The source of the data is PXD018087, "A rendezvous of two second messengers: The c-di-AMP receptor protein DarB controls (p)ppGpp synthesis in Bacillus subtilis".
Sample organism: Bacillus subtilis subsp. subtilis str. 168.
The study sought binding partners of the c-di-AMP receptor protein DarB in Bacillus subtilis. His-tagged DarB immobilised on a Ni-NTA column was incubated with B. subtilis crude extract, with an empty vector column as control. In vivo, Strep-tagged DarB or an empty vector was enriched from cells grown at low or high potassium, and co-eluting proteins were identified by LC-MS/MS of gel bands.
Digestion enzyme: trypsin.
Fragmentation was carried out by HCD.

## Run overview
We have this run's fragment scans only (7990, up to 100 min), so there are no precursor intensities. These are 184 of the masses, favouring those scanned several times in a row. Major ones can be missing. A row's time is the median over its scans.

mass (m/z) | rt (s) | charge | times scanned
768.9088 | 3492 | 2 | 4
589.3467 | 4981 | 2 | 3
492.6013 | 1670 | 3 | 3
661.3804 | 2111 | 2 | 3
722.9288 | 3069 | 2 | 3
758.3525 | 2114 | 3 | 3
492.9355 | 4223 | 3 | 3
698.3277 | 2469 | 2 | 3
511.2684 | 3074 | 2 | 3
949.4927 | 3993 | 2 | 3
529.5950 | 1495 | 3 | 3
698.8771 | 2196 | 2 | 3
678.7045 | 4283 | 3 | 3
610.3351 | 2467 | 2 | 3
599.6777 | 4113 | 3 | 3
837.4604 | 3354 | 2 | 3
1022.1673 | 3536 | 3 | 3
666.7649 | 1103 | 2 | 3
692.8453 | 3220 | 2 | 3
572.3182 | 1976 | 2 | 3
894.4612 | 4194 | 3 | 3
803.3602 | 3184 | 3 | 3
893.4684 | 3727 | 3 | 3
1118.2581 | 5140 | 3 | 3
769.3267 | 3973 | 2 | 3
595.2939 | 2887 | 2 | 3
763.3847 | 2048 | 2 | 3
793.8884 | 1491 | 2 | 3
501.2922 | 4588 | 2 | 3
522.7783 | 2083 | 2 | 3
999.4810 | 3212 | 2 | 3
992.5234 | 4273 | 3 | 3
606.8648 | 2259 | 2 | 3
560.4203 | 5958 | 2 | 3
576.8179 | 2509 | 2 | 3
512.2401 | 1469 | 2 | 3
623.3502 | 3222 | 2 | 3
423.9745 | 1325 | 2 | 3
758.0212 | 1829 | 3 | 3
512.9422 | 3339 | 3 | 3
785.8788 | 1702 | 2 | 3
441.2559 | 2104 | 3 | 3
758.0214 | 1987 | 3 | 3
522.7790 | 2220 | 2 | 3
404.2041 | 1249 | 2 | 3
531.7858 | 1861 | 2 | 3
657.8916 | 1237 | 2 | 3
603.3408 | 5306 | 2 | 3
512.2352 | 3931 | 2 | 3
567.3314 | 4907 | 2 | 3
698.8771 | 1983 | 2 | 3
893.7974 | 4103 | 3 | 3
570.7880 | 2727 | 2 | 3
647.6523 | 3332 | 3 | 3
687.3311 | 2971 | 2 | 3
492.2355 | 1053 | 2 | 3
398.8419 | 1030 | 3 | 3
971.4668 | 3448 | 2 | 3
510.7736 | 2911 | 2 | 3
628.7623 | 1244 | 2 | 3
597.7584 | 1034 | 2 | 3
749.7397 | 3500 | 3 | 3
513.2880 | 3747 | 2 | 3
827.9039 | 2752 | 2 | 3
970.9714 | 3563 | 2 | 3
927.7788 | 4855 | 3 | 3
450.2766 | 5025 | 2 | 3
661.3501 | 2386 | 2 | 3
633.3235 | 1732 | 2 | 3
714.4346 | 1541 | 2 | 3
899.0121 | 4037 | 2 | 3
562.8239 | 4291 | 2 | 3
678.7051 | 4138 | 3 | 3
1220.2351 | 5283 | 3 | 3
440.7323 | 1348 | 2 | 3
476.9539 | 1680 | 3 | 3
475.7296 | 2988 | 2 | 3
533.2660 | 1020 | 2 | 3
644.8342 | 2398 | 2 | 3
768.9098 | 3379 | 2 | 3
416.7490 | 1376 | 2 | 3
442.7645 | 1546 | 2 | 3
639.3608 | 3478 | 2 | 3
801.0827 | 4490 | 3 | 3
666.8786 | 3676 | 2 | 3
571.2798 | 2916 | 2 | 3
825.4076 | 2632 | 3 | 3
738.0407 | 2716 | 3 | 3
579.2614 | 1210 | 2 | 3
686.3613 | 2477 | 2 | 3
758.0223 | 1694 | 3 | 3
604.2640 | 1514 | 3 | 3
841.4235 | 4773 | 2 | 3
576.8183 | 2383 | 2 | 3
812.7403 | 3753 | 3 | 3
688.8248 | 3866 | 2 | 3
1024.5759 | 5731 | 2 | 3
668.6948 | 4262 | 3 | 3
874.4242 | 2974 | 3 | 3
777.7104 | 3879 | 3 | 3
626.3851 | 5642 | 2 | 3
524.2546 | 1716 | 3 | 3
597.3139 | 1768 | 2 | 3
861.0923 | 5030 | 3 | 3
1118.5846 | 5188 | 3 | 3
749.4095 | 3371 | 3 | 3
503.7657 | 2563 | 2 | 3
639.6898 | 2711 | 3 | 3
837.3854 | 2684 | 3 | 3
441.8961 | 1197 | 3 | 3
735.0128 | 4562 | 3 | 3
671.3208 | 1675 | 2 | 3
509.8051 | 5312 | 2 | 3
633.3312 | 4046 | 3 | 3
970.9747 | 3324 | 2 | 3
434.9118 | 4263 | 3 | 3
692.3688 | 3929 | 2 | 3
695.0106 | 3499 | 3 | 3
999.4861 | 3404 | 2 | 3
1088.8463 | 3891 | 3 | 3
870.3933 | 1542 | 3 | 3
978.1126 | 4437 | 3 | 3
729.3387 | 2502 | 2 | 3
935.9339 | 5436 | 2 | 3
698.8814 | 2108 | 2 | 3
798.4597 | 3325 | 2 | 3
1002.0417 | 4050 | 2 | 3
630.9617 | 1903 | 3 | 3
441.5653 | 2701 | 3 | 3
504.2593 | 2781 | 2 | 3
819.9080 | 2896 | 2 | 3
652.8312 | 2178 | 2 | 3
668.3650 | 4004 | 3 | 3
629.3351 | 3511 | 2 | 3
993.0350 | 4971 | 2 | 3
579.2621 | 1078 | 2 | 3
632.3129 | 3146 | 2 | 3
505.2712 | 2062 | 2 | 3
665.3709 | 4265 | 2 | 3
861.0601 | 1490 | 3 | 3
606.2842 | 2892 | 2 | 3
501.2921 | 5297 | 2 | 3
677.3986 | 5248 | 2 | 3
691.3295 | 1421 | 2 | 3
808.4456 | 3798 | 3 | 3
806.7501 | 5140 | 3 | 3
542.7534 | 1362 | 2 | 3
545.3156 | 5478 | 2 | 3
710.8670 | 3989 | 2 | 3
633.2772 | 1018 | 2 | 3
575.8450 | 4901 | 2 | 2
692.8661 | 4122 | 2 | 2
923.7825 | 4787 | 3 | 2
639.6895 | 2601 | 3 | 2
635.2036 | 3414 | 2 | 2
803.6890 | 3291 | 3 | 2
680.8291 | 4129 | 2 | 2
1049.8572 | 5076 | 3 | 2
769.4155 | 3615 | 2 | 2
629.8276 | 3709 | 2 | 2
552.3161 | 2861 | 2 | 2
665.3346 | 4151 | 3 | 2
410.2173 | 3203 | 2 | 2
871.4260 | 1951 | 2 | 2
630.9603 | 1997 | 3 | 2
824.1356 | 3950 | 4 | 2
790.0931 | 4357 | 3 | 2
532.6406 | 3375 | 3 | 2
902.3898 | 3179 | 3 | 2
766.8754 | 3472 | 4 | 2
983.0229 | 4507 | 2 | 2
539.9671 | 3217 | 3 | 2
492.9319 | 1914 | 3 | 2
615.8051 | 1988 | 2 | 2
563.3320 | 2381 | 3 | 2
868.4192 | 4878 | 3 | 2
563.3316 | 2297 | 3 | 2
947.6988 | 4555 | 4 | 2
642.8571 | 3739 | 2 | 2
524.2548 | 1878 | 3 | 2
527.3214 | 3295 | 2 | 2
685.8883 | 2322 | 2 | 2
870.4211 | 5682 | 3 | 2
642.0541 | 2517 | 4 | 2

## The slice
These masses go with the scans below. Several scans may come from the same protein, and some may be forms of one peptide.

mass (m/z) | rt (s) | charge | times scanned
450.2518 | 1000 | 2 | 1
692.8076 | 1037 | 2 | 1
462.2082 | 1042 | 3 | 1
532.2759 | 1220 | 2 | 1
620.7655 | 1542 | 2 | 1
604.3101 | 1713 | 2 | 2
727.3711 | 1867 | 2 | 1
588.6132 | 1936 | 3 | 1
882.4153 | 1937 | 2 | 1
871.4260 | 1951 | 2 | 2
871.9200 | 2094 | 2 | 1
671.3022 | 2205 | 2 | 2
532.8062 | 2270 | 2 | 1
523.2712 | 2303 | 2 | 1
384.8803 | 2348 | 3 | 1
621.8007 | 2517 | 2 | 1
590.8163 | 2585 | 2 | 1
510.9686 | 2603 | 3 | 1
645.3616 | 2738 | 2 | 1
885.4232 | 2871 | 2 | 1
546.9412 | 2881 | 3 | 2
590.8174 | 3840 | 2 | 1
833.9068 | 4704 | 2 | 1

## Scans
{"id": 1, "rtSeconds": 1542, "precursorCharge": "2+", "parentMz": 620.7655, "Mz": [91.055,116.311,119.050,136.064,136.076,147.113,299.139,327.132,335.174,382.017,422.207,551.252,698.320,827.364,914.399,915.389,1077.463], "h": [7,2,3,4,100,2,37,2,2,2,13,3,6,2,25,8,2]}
Matched peaks: 147.113 is y1; 335.174 is y3; 422.207 is y4; 551.252 is y5; 698.320 is y6; 827.364 is y7; 914.399 is y8; 1077.463 is y9; 327.132 is b2; 299.139 is a2; 136.076 is imm Y
Leading candidate: YYSEFESGMK
Est. probability: 0.99
Protein: Pyruvate carboxylase (pyc, Q9KWU4)

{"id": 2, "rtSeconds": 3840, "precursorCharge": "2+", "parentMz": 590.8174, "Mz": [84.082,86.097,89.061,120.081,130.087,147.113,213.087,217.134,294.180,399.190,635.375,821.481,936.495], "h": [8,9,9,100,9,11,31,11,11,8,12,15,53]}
Matched peaks: 147.113 is y1; 294.180 is y2; 635.375 is y5; 821.481 is y7; 936.495 is y8; 130.087 is y1-NH3; 217.134 is a2; 213.087 is internal-PD; 399.190 is internal-PDSV; 84.082 is imm K-NH3; 86.097 is imm L/I; 120.081 is imm F
Leading candidate: FPDSVVELFK
Est. probability: 0.99
Protein: Pyruvate carboxylase (pyc, Q9KWU4)

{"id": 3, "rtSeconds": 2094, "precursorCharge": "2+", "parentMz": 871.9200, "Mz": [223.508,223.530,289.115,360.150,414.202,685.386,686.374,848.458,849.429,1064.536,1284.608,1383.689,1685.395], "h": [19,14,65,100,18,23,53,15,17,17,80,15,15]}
Matched peaks: 686.374 is y6; 849.429 is y7; 1064.536 is y9; 1284.608 is y11; 1383.689 is y12; 289.115 is b3; 360.150 is b4
Leading candidate: SSNAVGYTNYPDN[+0.9840]VIK
Est. probability: 0.60
Competing matches: SSNAVGYTN[+0.9840]YPDNVIK [0.20]
Protein: Pyruvate carboxylase (pyc, Q9KWU4)

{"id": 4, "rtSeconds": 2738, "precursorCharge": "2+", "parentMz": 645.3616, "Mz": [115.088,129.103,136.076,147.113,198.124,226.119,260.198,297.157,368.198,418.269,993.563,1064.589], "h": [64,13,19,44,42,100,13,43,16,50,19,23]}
Matched peaks: 147.113 is y1; 260.198 is y2; 418.269 is y4; 993.563 is y9; 1064.589 is y10; 226.119 is b2; 297.157 is b3; 368.198 is b4; 129.103 is y1-H2O; 198.124 is a2; 136.076 is imm Y
Leading candidate: PQAAYELVSALK
Est. probability: 0.99
Protein: Pyruvate carboxylase (pyc, Q9KWU4)

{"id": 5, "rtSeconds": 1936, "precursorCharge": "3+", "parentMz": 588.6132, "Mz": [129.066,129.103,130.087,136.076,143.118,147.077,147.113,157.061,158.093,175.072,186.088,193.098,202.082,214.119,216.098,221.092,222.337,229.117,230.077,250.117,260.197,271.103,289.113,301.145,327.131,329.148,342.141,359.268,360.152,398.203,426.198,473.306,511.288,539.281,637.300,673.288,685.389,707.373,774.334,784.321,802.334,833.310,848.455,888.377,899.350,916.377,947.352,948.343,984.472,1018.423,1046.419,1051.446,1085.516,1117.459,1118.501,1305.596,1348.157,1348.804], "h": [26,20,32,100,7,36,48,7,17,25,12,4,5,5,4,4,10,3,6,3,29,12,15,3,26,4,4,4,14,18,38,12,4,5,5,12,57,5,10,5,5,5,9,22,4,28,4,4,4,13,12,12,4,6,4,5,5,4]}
Matched peaks: no assignments
Leading candidate: not identified

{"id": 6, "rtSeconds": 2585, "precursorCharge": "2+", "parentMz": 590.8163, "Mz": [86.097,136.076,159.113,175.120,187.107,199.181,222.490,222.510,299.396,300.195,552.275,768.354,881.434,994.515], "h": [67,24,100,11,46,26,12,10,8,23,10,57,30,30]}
Matched peaks: 175.120 is y1; 552.275 is y4; 768.354 is y6; 881.434 is y7; 994.515 is y8; 187.107 is b2; 300.195 is b3; 159.113 is a2; 86.097 is imm L/I
Leading candidate: SVLLTDT[+27.9949]TFR
Est. probability: 0.45
Competing matches: SVLLTDTT[+27.9949]FR [0.40]
Protein: Pyruvate carboxylase (pyc, Q9KWU4)

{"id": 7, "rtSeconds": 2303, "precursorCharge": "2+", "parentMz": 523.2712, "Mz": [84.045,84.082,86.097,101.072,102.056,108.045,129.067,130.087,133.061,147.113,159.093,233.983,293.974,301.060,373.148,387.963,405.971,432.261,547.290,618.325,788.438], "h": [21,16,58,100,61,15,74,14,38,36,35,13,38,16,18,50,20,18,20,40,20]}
Matched peaks: 147.113 is y1; 432.261 is y3; 547.290 is y4; 618.325 is y5; 788.438 is y7; 129.067 is b2; 130.087 is y1-NH3; 101.072 is a2; 84.045 is imm E-H2O; 84.082 is imm K-NH3; 86.097 is imm L/I; 102.056 is imm E; 159.093 is imm W
Leading candidate: GAEGLAN[+0.9840]WVK
Est. probability: 0.99
Protein: Pyruvate carboxylase (pyc, Q9KWU4)

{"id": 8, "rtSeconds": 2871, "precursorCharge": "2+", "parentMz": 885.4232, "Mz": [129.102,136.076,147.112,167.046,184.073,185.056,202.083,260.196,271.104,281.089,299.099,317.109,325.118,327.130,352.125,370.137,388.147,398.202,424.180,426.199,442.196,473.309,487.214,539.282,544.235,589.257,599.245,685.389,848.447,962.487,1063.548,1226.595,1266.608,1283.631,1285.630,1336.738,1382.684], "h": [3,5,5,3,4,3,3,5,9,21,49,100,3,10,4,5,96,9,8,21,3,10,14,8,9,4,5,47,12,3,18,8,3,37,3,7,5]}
Matched peaks: 147.112 is y1; 260.196 is y2; 473.309 is y4; 685.389 is y6; 848.447 is y7; 962.487 is y8; 1063.548 is y9; 1226.595 is y10; 1283.631 is y11; 1382.684 is y12; 317.109 is b3; 388.147 is b4; 487.214 is b5; 544.235 is b6; 129.102 is y1-H2O; 1266.608 is y11-NH3; 185.056 is b2-H2O; 299.099 is b3-H2O; 370.137 is b4-H2O; 184.073 is internal-SN-H2O; 202.083 is internal-SN; 327.130 is internal-PDN; 426.199 is internal-PDNV; 539.282 is internal-PDNVI; 136.076 is imm Y
Leading candidate: [+27.9949]-SSNAVGYTNYPDNVIK
Est. probability: 0.80
Competing matches: SS[+27.9949]NAVGYTNYPDNVIK [0.05]; S[+27.9949]SNAVGYTNYPDNVIK [0.05]
Protein: Pyruvate carboxylase (pyc, Q9KWU4)

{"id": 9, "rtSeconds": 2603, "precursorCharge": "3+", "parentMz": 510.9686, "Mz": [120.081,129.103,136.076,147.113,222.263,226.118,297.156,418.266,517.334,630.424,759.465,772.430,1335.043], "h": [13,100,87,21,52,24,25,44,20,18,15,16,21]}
Matched peaks: 147.113 is y1; 418.266 is y4; 517.334 is y5; 630.424 is y6; 759.465 is y7; 772.430 is b7; 129.103 is y1-H2O; 226.118 is internal-PQ; 297.156 is internal-PQA; 136.076 is imm Y
Leading candidate: LKPQAAYELVSALK
Est. probability: 0.90
Protein: Pyruvate carboxylase (pyc, Q9KWU4)

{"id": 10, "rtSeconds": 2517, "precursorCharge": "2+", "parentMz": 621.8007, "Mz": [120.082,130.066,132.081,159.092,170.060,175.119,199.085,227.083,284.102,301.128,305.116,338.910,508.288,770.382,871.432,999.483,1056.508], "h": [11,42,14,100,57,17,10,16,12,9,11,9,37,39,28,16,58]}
Matched peaks: 175.119 is y1; 508.288 is y4; 770.382 is y6; 871.432 is y7; 999.483 is y9; 1056.508 is y10; 301.128 is b3; 120.082 is imm F; 159.092 is imm W
Leading candidate: WGGATFDVAYR
Est. probability: 0.99
Protein: Pyruvate carboxylase (pyc, Q9KWU4)

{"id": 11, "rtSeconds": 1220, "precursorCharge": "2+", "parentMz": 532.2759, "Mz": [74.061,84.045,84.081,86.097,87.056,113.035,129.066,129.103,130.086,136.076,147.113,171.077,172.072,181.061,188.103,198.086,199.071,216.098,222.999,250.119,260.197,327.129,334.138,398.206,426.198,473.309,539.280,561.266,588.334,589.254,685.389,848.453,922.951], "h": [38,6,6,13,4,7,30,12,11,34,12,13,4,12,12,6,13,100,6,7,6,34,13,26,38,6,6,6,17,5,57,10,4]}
Matched peaks: 147.113 is y1; 260.197 is y2; 473.309 is y4; 588.334 is y5; 685.389 is y6; 848.453 is y7; 216.098 is b2; 129.103 is y1-H2O; 130.086 is y1-NH3; 198.086 is b2-H2O; 199.071 is b2-NH3; 74.061 is a1; 188.103 is a2; 327.129 is internal-PDN; 426.198 is internal-PDNV; 539.280 is internal-PDNVI; 84.081 is imm K-NH3; 86.097 is imm L/I; 87.056 is imm N; 136.076 is imm Y
Leading candidate: TNYPDNVIK
Est. probability: 0.99
Protein: Pyruvate carboxylase (pyc, Q9KWU4)

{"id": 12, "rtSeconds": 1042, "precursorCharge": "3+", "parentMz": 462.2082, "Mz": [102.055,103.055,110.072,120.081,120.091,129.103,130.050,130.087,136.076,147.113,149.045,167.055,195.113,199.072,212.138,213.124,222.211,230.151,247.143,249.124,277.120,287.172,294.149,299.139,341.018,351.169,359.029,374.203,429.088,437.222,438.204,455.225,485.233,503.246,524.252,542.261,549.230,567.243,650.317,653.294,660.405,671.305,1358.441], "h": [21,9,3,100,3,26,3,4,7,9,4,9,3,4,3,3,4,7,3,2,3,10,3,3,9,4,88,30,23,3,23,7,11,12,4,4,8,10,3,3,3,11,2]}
Matched peaks: 147.113 is y1; 294.149 is y2; 351.169 is y3; 438.204 is y4; 567.243 is y5; 455.225 is b3; 542.261 is b4; 671.305 is b5; 129.103 is y1-H2O; 130.087 is y1-NH3; 230.151 is y2-CH4SO; 277.120 is y2-NH3; 287.172 is y3-CH4SO; 374.203 is y4-CH4SO; 503.246 is y5-CH4SO; 549.230 is y5-H2O; 650.317 is y6-CH4SO; 437.222 is b3-H2O; 524.252 is b4-H2O; 653.294 is b5-H2O; 102.055 is imm E; 120.081 is imm F; 136.076 is imm Y
Leading candidate: KYYSEFESGM[+15.9949]K
Est. probability: 0.99
Protein: Pyruvate carboxylase (pyc, Q9KWU4)

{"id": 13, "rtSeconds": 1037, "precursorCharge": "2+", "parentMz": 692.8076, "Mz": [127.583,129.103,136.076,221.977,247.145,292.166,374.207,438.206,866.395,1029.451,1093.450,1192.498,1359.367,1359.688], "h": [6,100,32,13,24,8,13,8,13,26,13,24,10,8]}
Matched peaks: 438.206 is y4; 1093.450 is y9; 292.166 is b2; 129.103 is y1-H2O; 1029.451 is y9-CH4SO; 136.076 is imm Y
Leading candidate: KYYSEFESGM[+15.9949]K
Est. probability: 0.60
Protein: Pyruvate carboxylase (pyc, Q9KWU4), if the peptide is right

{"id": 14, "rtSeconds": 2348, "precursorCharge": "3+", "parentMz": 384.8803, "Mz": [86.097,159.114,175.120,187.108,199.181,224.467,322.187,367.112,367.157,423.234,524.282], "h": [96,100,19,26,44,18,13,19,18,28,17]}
Matched peaks: 175.120 is y1; 322.187 is y2; 423.234 is y3; 524.282 is y4; 187.108 is b2; 159.114 is a2; 86.097 is imm L/I
Leading candidate: SVLLTDTTFR
Est. probability: 0.99
Protein: Pyruvate carboxylase (pyc, Q9KWU4)

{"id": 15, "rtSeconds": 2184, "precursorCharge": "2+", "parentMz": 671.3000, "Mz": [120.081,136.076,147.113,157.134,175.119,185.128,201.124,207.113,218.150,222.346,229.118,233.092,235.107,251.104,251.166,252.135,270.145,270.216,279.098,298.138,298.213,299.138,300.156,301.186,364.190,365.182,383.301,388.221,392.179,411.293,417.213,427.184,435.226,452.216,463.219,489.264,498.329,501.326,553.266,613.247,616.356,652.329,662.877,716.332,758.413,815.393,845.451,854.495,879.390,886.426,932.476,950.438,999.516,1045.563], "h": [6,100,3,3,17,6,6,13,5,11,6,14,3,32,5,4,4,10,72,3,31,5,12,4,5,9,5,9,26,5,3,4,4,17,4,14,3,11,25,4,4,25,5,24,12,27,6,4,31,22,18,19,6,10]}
Matched peaks: 147.113 is y1; 218.150 is y2; 365.182 is y3; 452.216 is y4; 553.266 is y5; 716.332 is y6; 879.390 is y7; 950.438 is y8; 279.098 is b2; 392.179 is b3; 463.219 is b4; 201.124 is y2-NH3; 301.186 is y3-CH4SO; 388.221 is y4-CH4SO; 489.264 is y5-CH4SO; 652.329 is y6-CH4SO; 815.393 is y7-CH4SO; 886.426 is y8-CH4SO; 999.516 is y9-CH4SO; 251.104 is a2; 364.190 is a3; 435.226 is a4; 157.134 is internal-LA-CO; 185.128 is internal-LA; 207.113 is internal-AY-CO; 229.118 is internal-DL; 235.107 is internal-AY; 300.156 is internal-DLA; 136.076 is imm Y
Leading candidate: YDLAYYTSM[+15.9949]AK
Est. probability: 0.90
Protein: Pyruvate carboxylase (pyc, Q9KWU4)

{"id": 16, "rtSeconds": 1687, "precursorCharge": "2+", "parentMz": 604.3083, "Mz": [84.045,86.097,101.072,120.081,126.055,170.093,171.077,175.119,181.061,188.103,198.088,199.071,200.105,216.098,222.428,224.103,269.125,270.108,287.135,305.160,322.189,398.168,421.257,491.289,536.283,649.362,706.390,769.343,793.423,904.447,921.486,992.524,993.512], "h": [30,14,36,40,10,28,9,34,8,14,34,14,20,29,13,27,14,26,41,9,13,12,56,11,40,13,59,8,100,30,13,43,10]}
Matched peaks: 175.119 is y1; 322.189 is y2; 421.257 is y3; 536.283 is y4; 649.362 is y5; 706.390 is y6; 793.423 is y7; 921.486 is y8; 992.524 is y9; 216.098 is b2; 287.135 is b3; 305.160 is y2-NH3; 904.447 is y8-NH3; 198.088 is b2-H2O; 199.071 is b2-NH3; 269.125 is b3-H2O; 270.108 is b3-NH3; 398.168 is b4-NH3; 769.343 is b8-H2O; 101.072 is a1; 188.103 is a2; 200.105 is internal-AQ; 84.045 is imm Q-NH3; 86.097 is imm L/I; 120.081 is imm F
Leading candidate: QSAQSGIDVFR
Est. probability: 0.99
Protein: Pyruvate carboxylase (pyc, Q9KWU4)

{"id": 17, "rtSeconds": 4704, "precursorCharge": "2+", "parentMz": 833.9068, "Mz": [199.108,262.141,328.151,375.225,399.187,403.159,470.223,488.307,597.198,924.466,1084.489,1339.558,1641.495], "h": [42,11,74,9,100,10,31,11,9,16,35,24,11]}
Matched peaks: 262.141 is y2; 375.225 is y3; 488.307 is y4; 924.466 is y8; 1084.489 is y9; 199.108 is b2; 328.151 is b3; 399.187 is b4; 470.223 is b5
Leading candidate: [+27.9949]-VAEAAIC[+57.0215]YTGDILDK
Est. probability: 0.90
Protein: Pyruvate carboxylase (pyc, Q9KWU4)

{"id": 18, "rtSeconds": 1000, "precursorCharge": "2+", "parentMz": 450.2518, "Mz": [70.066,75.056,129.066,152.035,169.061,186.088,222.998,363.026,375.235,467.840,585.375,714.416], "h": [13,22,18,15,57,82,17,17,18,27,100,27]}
Matched peaks: 375.235 is y3; 585.375 is y5; 714.416 is y6; 186.088 is b2; 169.061 is b2-NH3; 70.066 is imm P
Leading candidate: GQEPITVR
Est. probability: 0.80
Protein: Pyruvate carboxylase (pyc, Q9KWU4), if the peptide is right

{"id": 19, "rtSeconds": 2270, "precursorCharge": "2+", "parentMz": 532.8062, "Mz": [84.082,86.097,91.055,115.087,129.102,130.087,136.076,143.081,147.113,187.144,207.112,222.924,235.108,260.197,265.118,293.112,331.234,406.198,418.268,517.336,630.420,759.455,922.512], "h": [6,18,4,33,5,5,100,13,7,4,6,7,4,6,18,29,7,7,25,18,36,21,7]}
Relative to scan 4, the neutral mass is about 225.11 Da lighter. Recurring here: scan 4's y1, y2 and y4.
Matched peaks: 147.113 is y1; 260.197 is y2; 331.234 is y3; 418.268 is y4; 517.336 is y5; 630.420 is y6; 759.455 is y7; 922.512 is y8; 143.081 is b2; 129.102 is y1-H2O; 130.087 is y1-NH3; 115.087 is a2; 207.112 is internal-AY-CO; 235.108 is internal-AY; 265.118 is internal-YE-CO; 293.112 is internal-YE; 406.198 is internal-YEL; 84.082 is imm K-NH3; 86.097 is imm L/I; 136.076 is imm Y
Leading candidate: AAYELVSALK
Est. probability: 0.99
Protein: Pyruvate carboxylase (pyc, Q9KWU4)

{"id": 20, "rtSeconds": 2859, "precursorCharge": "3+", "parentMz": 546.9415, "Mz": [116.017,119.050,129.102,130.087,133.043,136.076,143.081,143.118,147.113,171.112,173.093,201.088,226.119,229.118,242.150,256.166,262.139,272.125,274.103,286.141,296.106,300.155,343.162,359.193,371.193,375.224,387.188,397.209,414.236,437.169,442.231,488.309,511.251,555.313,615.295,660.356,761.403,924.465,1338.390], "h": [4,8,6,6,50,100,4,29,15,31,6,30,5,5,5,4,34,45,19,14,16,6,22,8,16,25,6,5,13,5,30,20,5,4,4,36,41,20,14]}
Compared with scan 17, this peptide measures about 28.00 Da lighter. Shared peaks include scan 17's y2, y3, y4 and y8. Shifted by that mass: scan 17's b2 to 171.112, b3 to 300.155, b4 to 371.193, b5 to 442.231.
Matched peaks: 147.113 is y1; 262.139 is y2; 375.224 is y3; 488.309 is y4; 660.356 is y6; 761.403 is y7; 924.465 is y8; 171.112 is b2; 300.155 is b3; 371.193 is b4; 442.231 is b5; 555.313 is b6; 129.102 is y1-H2O; 130.087 is y1-NH3; 143.118 is a2; 414.236 is a5; 143.081 is internal-AA; 173.093 is internal-AE-CO; 201.088 is internal-AE; 229.118 is internal-DI; 256.166 is internal-AAI; 272.125 is internal-AEA; 274.103 is internal-TGD; 286.141 is internal-GDI; 343.162 is internal-AEAA; 387.188 is internal-TGDI; 437.169 is internal-YTGD; 133.043 is imm C(cam); 136.076 is imm Y
Leading candidate: VAEAAIC[+57.0215]YTGDILDK
Est. probability: 0.99
Protein: Pyruvate carboxylase (pyc, Q9KWU4)

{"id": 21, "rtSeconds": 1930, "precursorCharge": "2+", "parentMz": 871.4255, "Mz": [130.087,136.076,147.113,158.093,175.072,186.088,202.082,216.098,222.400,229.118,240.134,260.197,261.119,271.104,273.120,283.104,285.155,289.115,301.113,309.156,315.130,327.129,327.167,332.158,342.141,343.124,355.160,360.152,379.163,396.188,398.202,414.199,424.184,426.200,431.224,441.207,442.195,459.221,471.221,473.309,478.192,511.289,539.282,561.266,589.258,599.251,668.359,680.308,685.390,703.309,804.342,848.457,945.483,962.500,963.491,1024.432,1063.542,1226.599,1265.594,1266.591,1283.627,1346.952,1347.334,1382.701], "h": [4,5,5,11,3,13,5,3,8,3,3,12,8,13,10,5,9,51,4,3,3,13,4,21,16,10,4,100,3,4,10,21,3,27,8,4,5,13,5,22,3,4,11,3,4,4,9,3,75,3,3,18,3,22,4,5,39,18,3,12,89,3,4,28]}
Compared with scan 11, this peptide measures about 678.30 Da heavier. The peaks in common include scan 11's y1, y2, y4, y6 and y7.
Matched peaks: 147.113 is y1; 260.197 is y2; 473.309 is y4; 685.390 is y6; 848.457 is y7; 962.500 is y8; 1063.542 is y9; 1226.599 is y10; 1283.627 is y11; 1382.701 is y12; 175.072 is b2; 289.115 is b3; 360.152 is b4; 459.221 is b5; 130.087 is y1-NH3; 668.359 is y6-NH3; 1266.591 is y11-NH3; 271.104 is b3-H2O; 342.141 is b4-H2O; 343.124 is b4-NH3; 441.207 is b5-H2O; 442.195 is b5-NH3; 261.119 is a3; 332.158 is a4; 431.224 is a5; 158.093 is internal-NA-CO; 186.088 is internal-NA; 202.082 is internal-SN; 216.098 is internal-TN; 273.120 is internal-SNA; 285.155 is internal-NAV; 327.129 is internal-PDN; 379.163 is internal-YTN; 426.200 is internal-PDNV; 539.282 is internal-PDNVI; 136.076 is imm Y
Leading candidate: SSNAVGYTNYPDNVIK
Est. probability: 0.99
Protein: Pyruvate carboxylase (pyc, Q9KWU4)

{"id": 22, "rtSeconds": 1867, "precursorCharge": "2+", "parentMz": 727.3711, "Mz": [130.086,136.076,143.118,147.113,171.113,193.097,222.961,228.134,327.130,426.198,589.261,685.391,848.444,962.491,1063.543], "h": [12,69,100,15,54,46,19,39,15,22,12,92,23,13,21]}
Against scan 21, the neutral mass is about 288.11 Da lighter. The peaks in common include scan 21's y1, y6, y7, y8 and y9. Moved by the same mass: scan 21's b5 to 171.113 (b2 here).
Matched peaks: 147.113 is y1; 685.391 is y6; 848.444 is y7; 962.491 is y8; 1063.543 is y9; 171.113 is b2; 228.134 is b3; 130.086 is y1-NH3; 589.261 is b6-NH3; 143.118 is a2; 327.130 is internal-PDN; 426.198 is internal-PDNV; 136.076 is imm Y
Leading candidate: AVGYTNYPDNVIK
Est. probability: 0.99
Protein: Pyruvate carboxylase (pyc, Q9KWU4)

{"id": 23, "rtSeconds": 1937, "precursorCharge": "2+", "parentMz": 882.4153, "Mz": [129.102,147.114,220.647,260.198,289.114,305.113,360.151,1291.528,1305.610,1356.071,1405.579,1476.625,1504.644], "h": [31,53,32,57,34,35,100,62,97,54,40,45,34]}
Matched peaks: 147.114 is y1; 260.198 is y2; 1305.610 is y11; 289.114 is b3; 360.151 is b4; 1291.528 is b12; 1405.579 is b13; 1504.644 is b14; 129.102 is y1-H2O
Leading candidate: SSNAVGYTNYPDNVIK with a sodium ion in place of a proton (+21.982 Da); the site is not settled
Est. probability: 0.40
Protein: Pyruvate carboxylase (pyc, Q9KWU4), if the peptide is right

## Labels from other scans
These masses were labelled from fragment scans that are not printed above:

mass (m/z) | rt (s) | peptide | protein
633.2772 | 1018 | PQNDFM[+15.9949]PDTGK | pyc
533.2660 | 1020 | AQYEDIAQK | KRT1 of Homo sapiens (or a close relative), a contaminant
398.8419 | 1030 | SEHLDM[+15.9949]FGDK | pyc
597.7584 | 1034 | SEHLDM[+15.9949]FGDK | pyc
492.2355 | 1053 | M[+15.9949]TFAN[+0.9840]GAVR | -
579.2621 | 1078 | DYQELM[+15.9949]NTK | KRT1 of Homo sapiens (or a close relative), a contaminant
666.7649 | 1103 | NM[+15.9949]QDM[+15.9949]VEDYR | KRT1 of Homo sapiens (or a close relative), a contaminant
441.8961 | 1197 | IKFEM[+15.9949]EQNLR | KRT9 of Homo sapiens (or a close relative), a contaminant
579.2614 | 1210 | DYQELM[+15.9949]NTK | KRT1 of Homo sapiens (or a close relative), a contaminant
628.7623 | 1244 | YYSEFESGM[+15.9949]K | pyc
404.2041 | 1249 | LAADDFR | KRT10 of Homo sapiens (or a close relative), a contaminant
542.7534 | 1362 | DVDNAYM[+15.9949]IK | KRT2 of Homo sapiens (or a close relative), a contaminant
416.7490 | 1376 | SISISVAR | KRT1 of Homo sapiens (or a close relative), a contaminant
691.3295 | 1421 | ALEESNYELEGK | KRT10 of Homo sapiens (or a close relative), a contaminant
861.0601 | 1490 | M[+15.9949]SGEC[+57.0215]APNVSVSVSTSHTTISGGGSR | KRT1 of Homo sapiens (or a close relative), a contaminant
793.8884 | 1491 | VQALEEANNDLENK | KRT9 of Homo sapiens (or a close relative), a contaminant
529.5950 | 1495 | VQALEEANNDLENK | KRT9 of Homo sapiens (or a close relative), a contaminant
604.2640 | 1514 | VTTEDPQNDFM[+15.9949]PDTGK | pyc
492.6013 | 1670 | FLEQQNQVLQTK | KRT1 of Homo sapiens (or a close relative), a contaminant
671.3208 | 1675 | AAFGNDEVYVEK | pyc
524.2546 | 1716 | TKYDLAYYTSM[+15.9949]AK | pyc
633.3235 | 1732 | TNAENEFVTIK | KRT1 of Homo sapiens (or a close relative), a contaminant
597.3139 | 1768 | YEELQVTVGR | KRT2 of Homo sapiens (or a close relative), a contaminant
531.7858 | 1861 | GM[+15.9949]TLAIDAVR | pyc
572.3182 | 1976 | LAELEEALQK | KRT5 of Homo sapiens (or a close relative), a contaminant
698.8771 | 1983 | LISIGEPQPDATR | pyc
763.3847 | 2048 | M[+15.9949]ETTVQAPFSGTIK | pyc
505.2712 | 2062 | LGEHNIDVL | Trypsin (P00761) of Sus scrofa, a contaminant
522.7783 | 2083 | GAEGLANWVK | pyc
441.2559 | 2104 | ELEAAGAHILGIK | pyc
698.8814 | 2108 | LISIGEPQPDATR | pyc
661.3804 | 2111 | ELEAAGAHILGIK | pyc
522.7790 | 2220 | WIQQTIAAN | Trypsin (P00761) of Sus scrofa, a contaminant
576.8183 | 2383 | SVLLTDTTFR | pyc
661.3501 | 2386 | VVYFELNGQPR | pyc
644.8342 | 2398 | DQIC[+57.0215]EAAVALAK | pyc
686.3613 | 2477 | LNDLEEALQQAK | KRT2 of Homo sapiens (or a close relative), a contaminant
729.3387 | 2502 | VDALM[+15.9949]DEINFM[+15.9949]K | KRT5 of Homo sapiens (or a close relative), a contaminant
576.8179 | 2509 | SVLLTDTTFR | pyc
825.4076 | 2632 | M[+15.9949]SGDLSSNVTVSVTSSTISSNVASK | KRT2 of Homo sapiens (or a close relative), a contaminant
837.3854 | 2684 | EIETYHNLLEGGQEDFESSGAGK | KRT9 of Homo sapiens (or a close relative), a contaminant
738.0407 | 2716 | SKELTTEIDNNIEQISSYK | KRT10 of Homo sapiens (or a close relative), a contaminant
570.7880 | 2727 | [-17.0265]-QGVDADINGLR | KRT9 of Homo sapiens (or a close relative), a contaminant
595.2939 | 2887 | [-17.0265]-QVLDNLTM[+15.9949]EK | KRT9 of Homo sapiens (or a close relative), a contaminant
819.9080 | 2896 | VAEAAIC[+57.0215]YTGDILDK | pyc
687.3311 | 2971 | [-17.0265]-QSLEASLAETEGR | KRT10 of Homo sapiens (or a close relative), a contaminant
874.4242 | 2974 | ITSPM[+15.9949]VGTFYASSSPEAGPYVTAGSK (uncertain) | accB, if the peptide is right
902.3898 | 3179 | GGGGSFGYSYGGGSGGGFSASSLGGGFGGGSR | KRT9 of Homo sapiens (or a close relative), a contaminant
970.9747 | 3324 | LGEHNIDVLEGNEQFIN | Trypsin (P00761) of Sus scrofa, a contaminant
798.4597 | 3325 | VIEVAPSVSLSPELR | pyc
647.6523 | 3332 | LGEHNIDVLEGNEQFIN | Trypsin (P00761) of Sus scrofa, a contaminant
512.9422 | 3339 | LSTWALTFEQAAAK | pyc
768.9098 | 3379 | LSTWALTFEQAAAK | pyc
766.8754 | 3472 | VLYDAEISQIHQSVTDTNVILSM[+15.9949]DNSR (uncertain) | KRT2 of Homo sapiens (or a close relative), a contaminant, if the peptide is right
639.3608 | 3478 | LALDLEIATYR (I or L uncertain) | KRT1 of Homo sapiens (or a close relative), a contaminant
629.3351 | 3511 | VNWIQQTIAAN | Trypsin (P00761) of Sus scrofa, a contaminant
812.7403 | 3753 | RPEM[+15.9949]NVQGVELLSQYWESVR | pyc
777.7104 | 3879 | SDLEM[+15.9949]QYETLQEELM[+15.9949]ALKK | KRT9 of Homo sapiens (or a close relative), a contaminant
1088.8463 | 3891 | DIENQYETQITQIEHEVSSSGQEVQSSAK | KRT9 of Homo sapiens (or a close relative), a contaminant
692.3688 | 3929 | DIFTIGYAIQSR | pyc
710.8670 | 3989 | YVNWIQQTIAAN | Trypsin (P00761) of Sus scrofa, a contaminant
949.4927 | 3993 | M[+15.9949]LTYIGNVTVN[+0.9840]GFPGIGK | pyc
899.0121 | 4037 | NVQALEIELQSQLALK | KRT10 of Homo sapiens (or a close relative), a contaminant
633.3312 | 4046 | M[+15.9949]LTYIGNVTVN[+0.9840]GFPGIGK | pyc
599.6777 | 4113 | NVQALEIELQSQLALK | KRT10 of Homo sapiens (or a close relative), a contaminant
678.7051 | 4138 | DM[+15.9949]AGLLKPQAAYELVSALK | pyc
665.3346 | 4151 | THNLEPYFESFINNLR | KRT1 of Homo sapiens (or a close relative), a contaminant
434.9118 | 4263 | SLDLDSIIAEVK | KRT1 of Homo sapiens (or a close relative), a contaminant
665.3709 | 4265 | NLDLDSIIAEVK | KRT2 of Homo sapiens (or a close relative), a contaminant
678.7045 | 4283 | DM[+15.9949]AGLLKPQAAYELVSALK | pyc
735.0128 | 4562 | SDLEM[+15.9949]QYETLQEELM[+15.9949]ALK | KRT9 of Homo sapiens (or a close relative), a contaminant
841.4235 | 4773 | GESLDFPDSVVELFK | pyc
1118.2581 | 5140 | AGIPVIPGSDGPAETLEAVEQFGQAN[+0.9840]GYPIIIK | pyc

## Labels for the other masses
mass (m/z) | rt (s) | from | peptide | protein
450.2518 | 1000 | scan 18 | GQEPITVR (uncertain) | pyc, if the peptide is right
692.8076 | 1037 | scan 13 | KYYSEFESGM[+15.9949]K (uncertain) | pyc, if the peptide is right
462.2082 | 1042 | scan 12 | KYYSEFESGM[+15.9949]K | pyc
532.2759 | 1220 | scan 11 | TNYPDNVIK | pyc
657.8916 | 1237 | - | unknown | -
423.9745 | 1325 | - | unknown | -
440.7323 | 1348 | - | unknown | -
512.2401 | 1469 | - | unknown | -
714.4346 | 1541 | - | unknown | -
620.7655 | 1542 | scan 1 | YYSEFESGMK | pyc
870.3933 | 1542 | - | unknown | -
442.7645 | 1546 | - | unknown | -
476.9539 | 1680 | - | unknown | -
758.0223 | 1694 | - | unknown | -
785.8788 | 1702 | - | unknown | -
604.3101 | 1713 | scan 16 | QSAQSGIDVFR | pyc
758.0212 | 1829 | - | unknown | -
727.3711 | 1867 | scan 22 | AVGYTNYPDNVIK | pyc
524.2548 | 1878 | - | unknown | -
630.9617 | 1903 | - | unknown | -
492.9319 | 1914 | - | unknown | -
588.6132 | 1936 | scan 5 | unknown | -
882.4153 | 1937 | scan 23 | SSNAVGYTNYPDNVIK with a sodium ion in place of a proton (+21.982 Da); the site is not settled (only a guess) | pyc, if the peptide is right
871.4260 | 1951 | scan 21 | SSNAVGYTNYPDNVIK | pyc
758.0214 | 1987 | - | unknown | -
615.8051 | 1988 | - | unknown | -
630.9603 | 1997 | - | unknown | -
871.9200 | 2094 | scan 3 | SSNAVGYTNYPDN[+0.9840]VIK (site uncertain) | pyc
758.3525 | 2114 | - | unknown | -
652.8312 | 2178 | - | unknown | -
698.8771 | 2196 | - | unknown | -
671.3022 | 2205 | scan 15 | YDLAYYTSM[+15.9949]AK | pyc
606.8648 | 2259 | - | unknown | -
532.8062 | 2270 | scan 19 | AAYELVSALK | pyc
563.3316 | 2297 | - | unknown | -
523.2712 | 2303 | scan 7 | GAEGLAN[+0.9840]WVK | pyc
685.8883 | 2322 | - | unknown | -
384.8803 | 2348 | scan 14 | SVLLTDTTFR | pyc
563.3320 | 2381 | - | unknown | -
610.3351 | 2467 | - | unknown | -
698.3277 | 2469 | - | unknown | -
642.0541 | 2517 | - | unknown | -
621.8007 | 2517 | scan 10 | WGGATFDVAYR | pyc
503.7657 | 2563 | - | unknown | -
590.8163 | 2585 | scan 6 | SVLLTDT[+27.9949]TFR (site uncertain) | pyc
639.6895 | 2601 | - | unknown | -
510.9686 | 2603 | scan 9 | LKPQAAYELVSALK | pyc
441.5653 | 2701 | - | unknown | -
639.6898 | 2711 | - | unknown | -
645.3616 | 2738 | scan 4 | PQAAYELVSALK | pyc
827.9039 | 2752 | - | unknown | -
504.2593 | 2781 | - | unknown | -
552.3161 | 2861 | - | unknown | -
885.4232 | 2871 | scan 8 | [+27.9949]-SSNAVGYTNYPDNVIK (site uncertain) | pyc
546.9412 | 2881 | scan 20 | VAEAAIC[+57.0215]YTGDILDK | pyc
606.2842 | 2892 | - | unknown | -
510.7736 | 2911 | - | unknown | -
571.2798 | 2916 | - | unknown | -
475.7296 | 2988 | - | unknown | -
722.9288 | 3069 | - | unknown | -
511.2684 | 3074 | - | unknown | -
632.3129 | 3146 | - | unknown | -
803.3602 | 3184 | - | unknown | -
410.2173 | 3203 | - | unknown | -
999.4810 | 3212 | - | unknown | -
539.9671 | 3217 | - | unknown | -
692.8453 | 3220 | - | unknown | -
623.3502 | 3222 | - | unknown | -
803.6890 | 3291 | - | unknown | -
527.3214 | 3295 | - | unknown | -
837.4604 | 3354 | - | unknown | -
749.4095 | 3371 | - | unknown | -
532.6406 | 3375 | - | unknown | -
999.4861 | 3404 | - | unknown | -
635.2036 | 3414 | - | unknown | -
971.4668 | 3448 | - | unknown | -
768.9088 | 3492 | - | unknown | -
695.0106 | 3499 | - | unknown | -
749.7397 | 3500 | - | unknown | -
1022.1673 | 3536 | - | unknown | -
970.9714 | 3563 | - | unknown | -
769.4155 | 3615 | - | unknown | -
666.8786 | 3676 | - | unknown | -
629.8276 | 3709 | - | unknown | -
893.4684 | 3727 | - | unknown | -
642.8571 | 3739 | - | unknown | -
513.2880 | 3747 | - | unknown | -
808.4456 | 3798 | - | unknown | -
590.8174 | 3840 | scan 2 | FPDSVVELFK | pyc
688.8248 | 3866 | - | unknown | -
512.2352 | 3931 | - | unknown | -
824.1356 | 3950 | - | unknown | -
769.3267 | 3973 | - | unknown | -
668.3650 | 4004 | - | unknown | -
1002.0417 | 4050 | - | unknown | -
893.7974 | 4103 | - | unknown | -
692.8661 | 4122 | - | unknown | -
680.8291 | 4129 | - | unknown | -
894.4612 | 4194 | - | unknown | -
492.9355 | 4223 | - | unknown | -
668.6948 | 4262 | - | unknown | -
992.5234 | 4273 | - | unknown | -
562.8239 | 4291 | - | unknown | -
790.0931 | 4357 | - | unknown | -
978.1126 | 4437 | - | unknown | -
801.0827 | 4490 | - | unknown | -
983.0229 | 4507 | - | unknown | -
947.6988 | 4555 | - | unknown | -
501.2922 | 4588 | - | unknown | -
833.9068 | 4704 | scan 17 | [+27.9949]-VAEAAIC[+57.0215]YTGDILDK | pyc
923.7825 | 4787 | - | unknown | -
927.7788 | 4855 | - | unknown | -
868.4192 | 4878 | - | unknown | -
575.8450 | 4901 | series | likely a PEG-type polymer or detergent, in a series 44.026 Da apart in neutral mass | -
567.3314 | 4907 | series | likely a PEG-type polymer or detergent, in a series 44.026 Da apart in neutral mass | -
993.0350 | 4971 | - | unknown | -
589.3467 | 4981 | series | likely a PEG-type polymer or detergent, in a series 44.026 Da apart in neutral mass | -
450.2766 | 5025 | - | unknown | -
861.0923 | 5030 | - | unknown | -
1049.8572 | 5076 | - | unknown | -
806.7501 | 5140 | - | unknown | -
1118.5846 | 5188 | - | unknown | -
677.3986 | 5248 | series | likely a PEG-type polymer or detergent, in a series 44.026 Da apart in neutral mass | -
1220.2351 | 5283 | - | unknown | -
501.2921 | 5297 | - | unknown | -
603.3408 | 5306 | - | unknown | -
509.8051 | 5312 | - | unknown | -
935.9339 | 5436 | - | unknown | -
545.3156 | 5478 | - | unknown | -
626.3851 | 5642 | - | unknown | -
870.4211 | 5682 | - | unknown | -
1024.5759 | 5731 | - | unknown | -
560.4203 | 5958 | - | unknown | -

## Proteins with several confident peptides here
- Scans 1, 2, 3, 4, 6, 7, 8, 9, 10, 11, 12, 14, 15, 16, 17, 19, 20, 21 and 22: 15 peptides of Pyruvate carboxylase (pyc, Q9KWU4). These scans cover residues 520-529, 533-542, 578-588, 616-631, 636-646, 670-684, 689-699, 718-731, 813-823 and 908-917 of its 1148 residues. Scans 13, 18 and 23 may belong here too.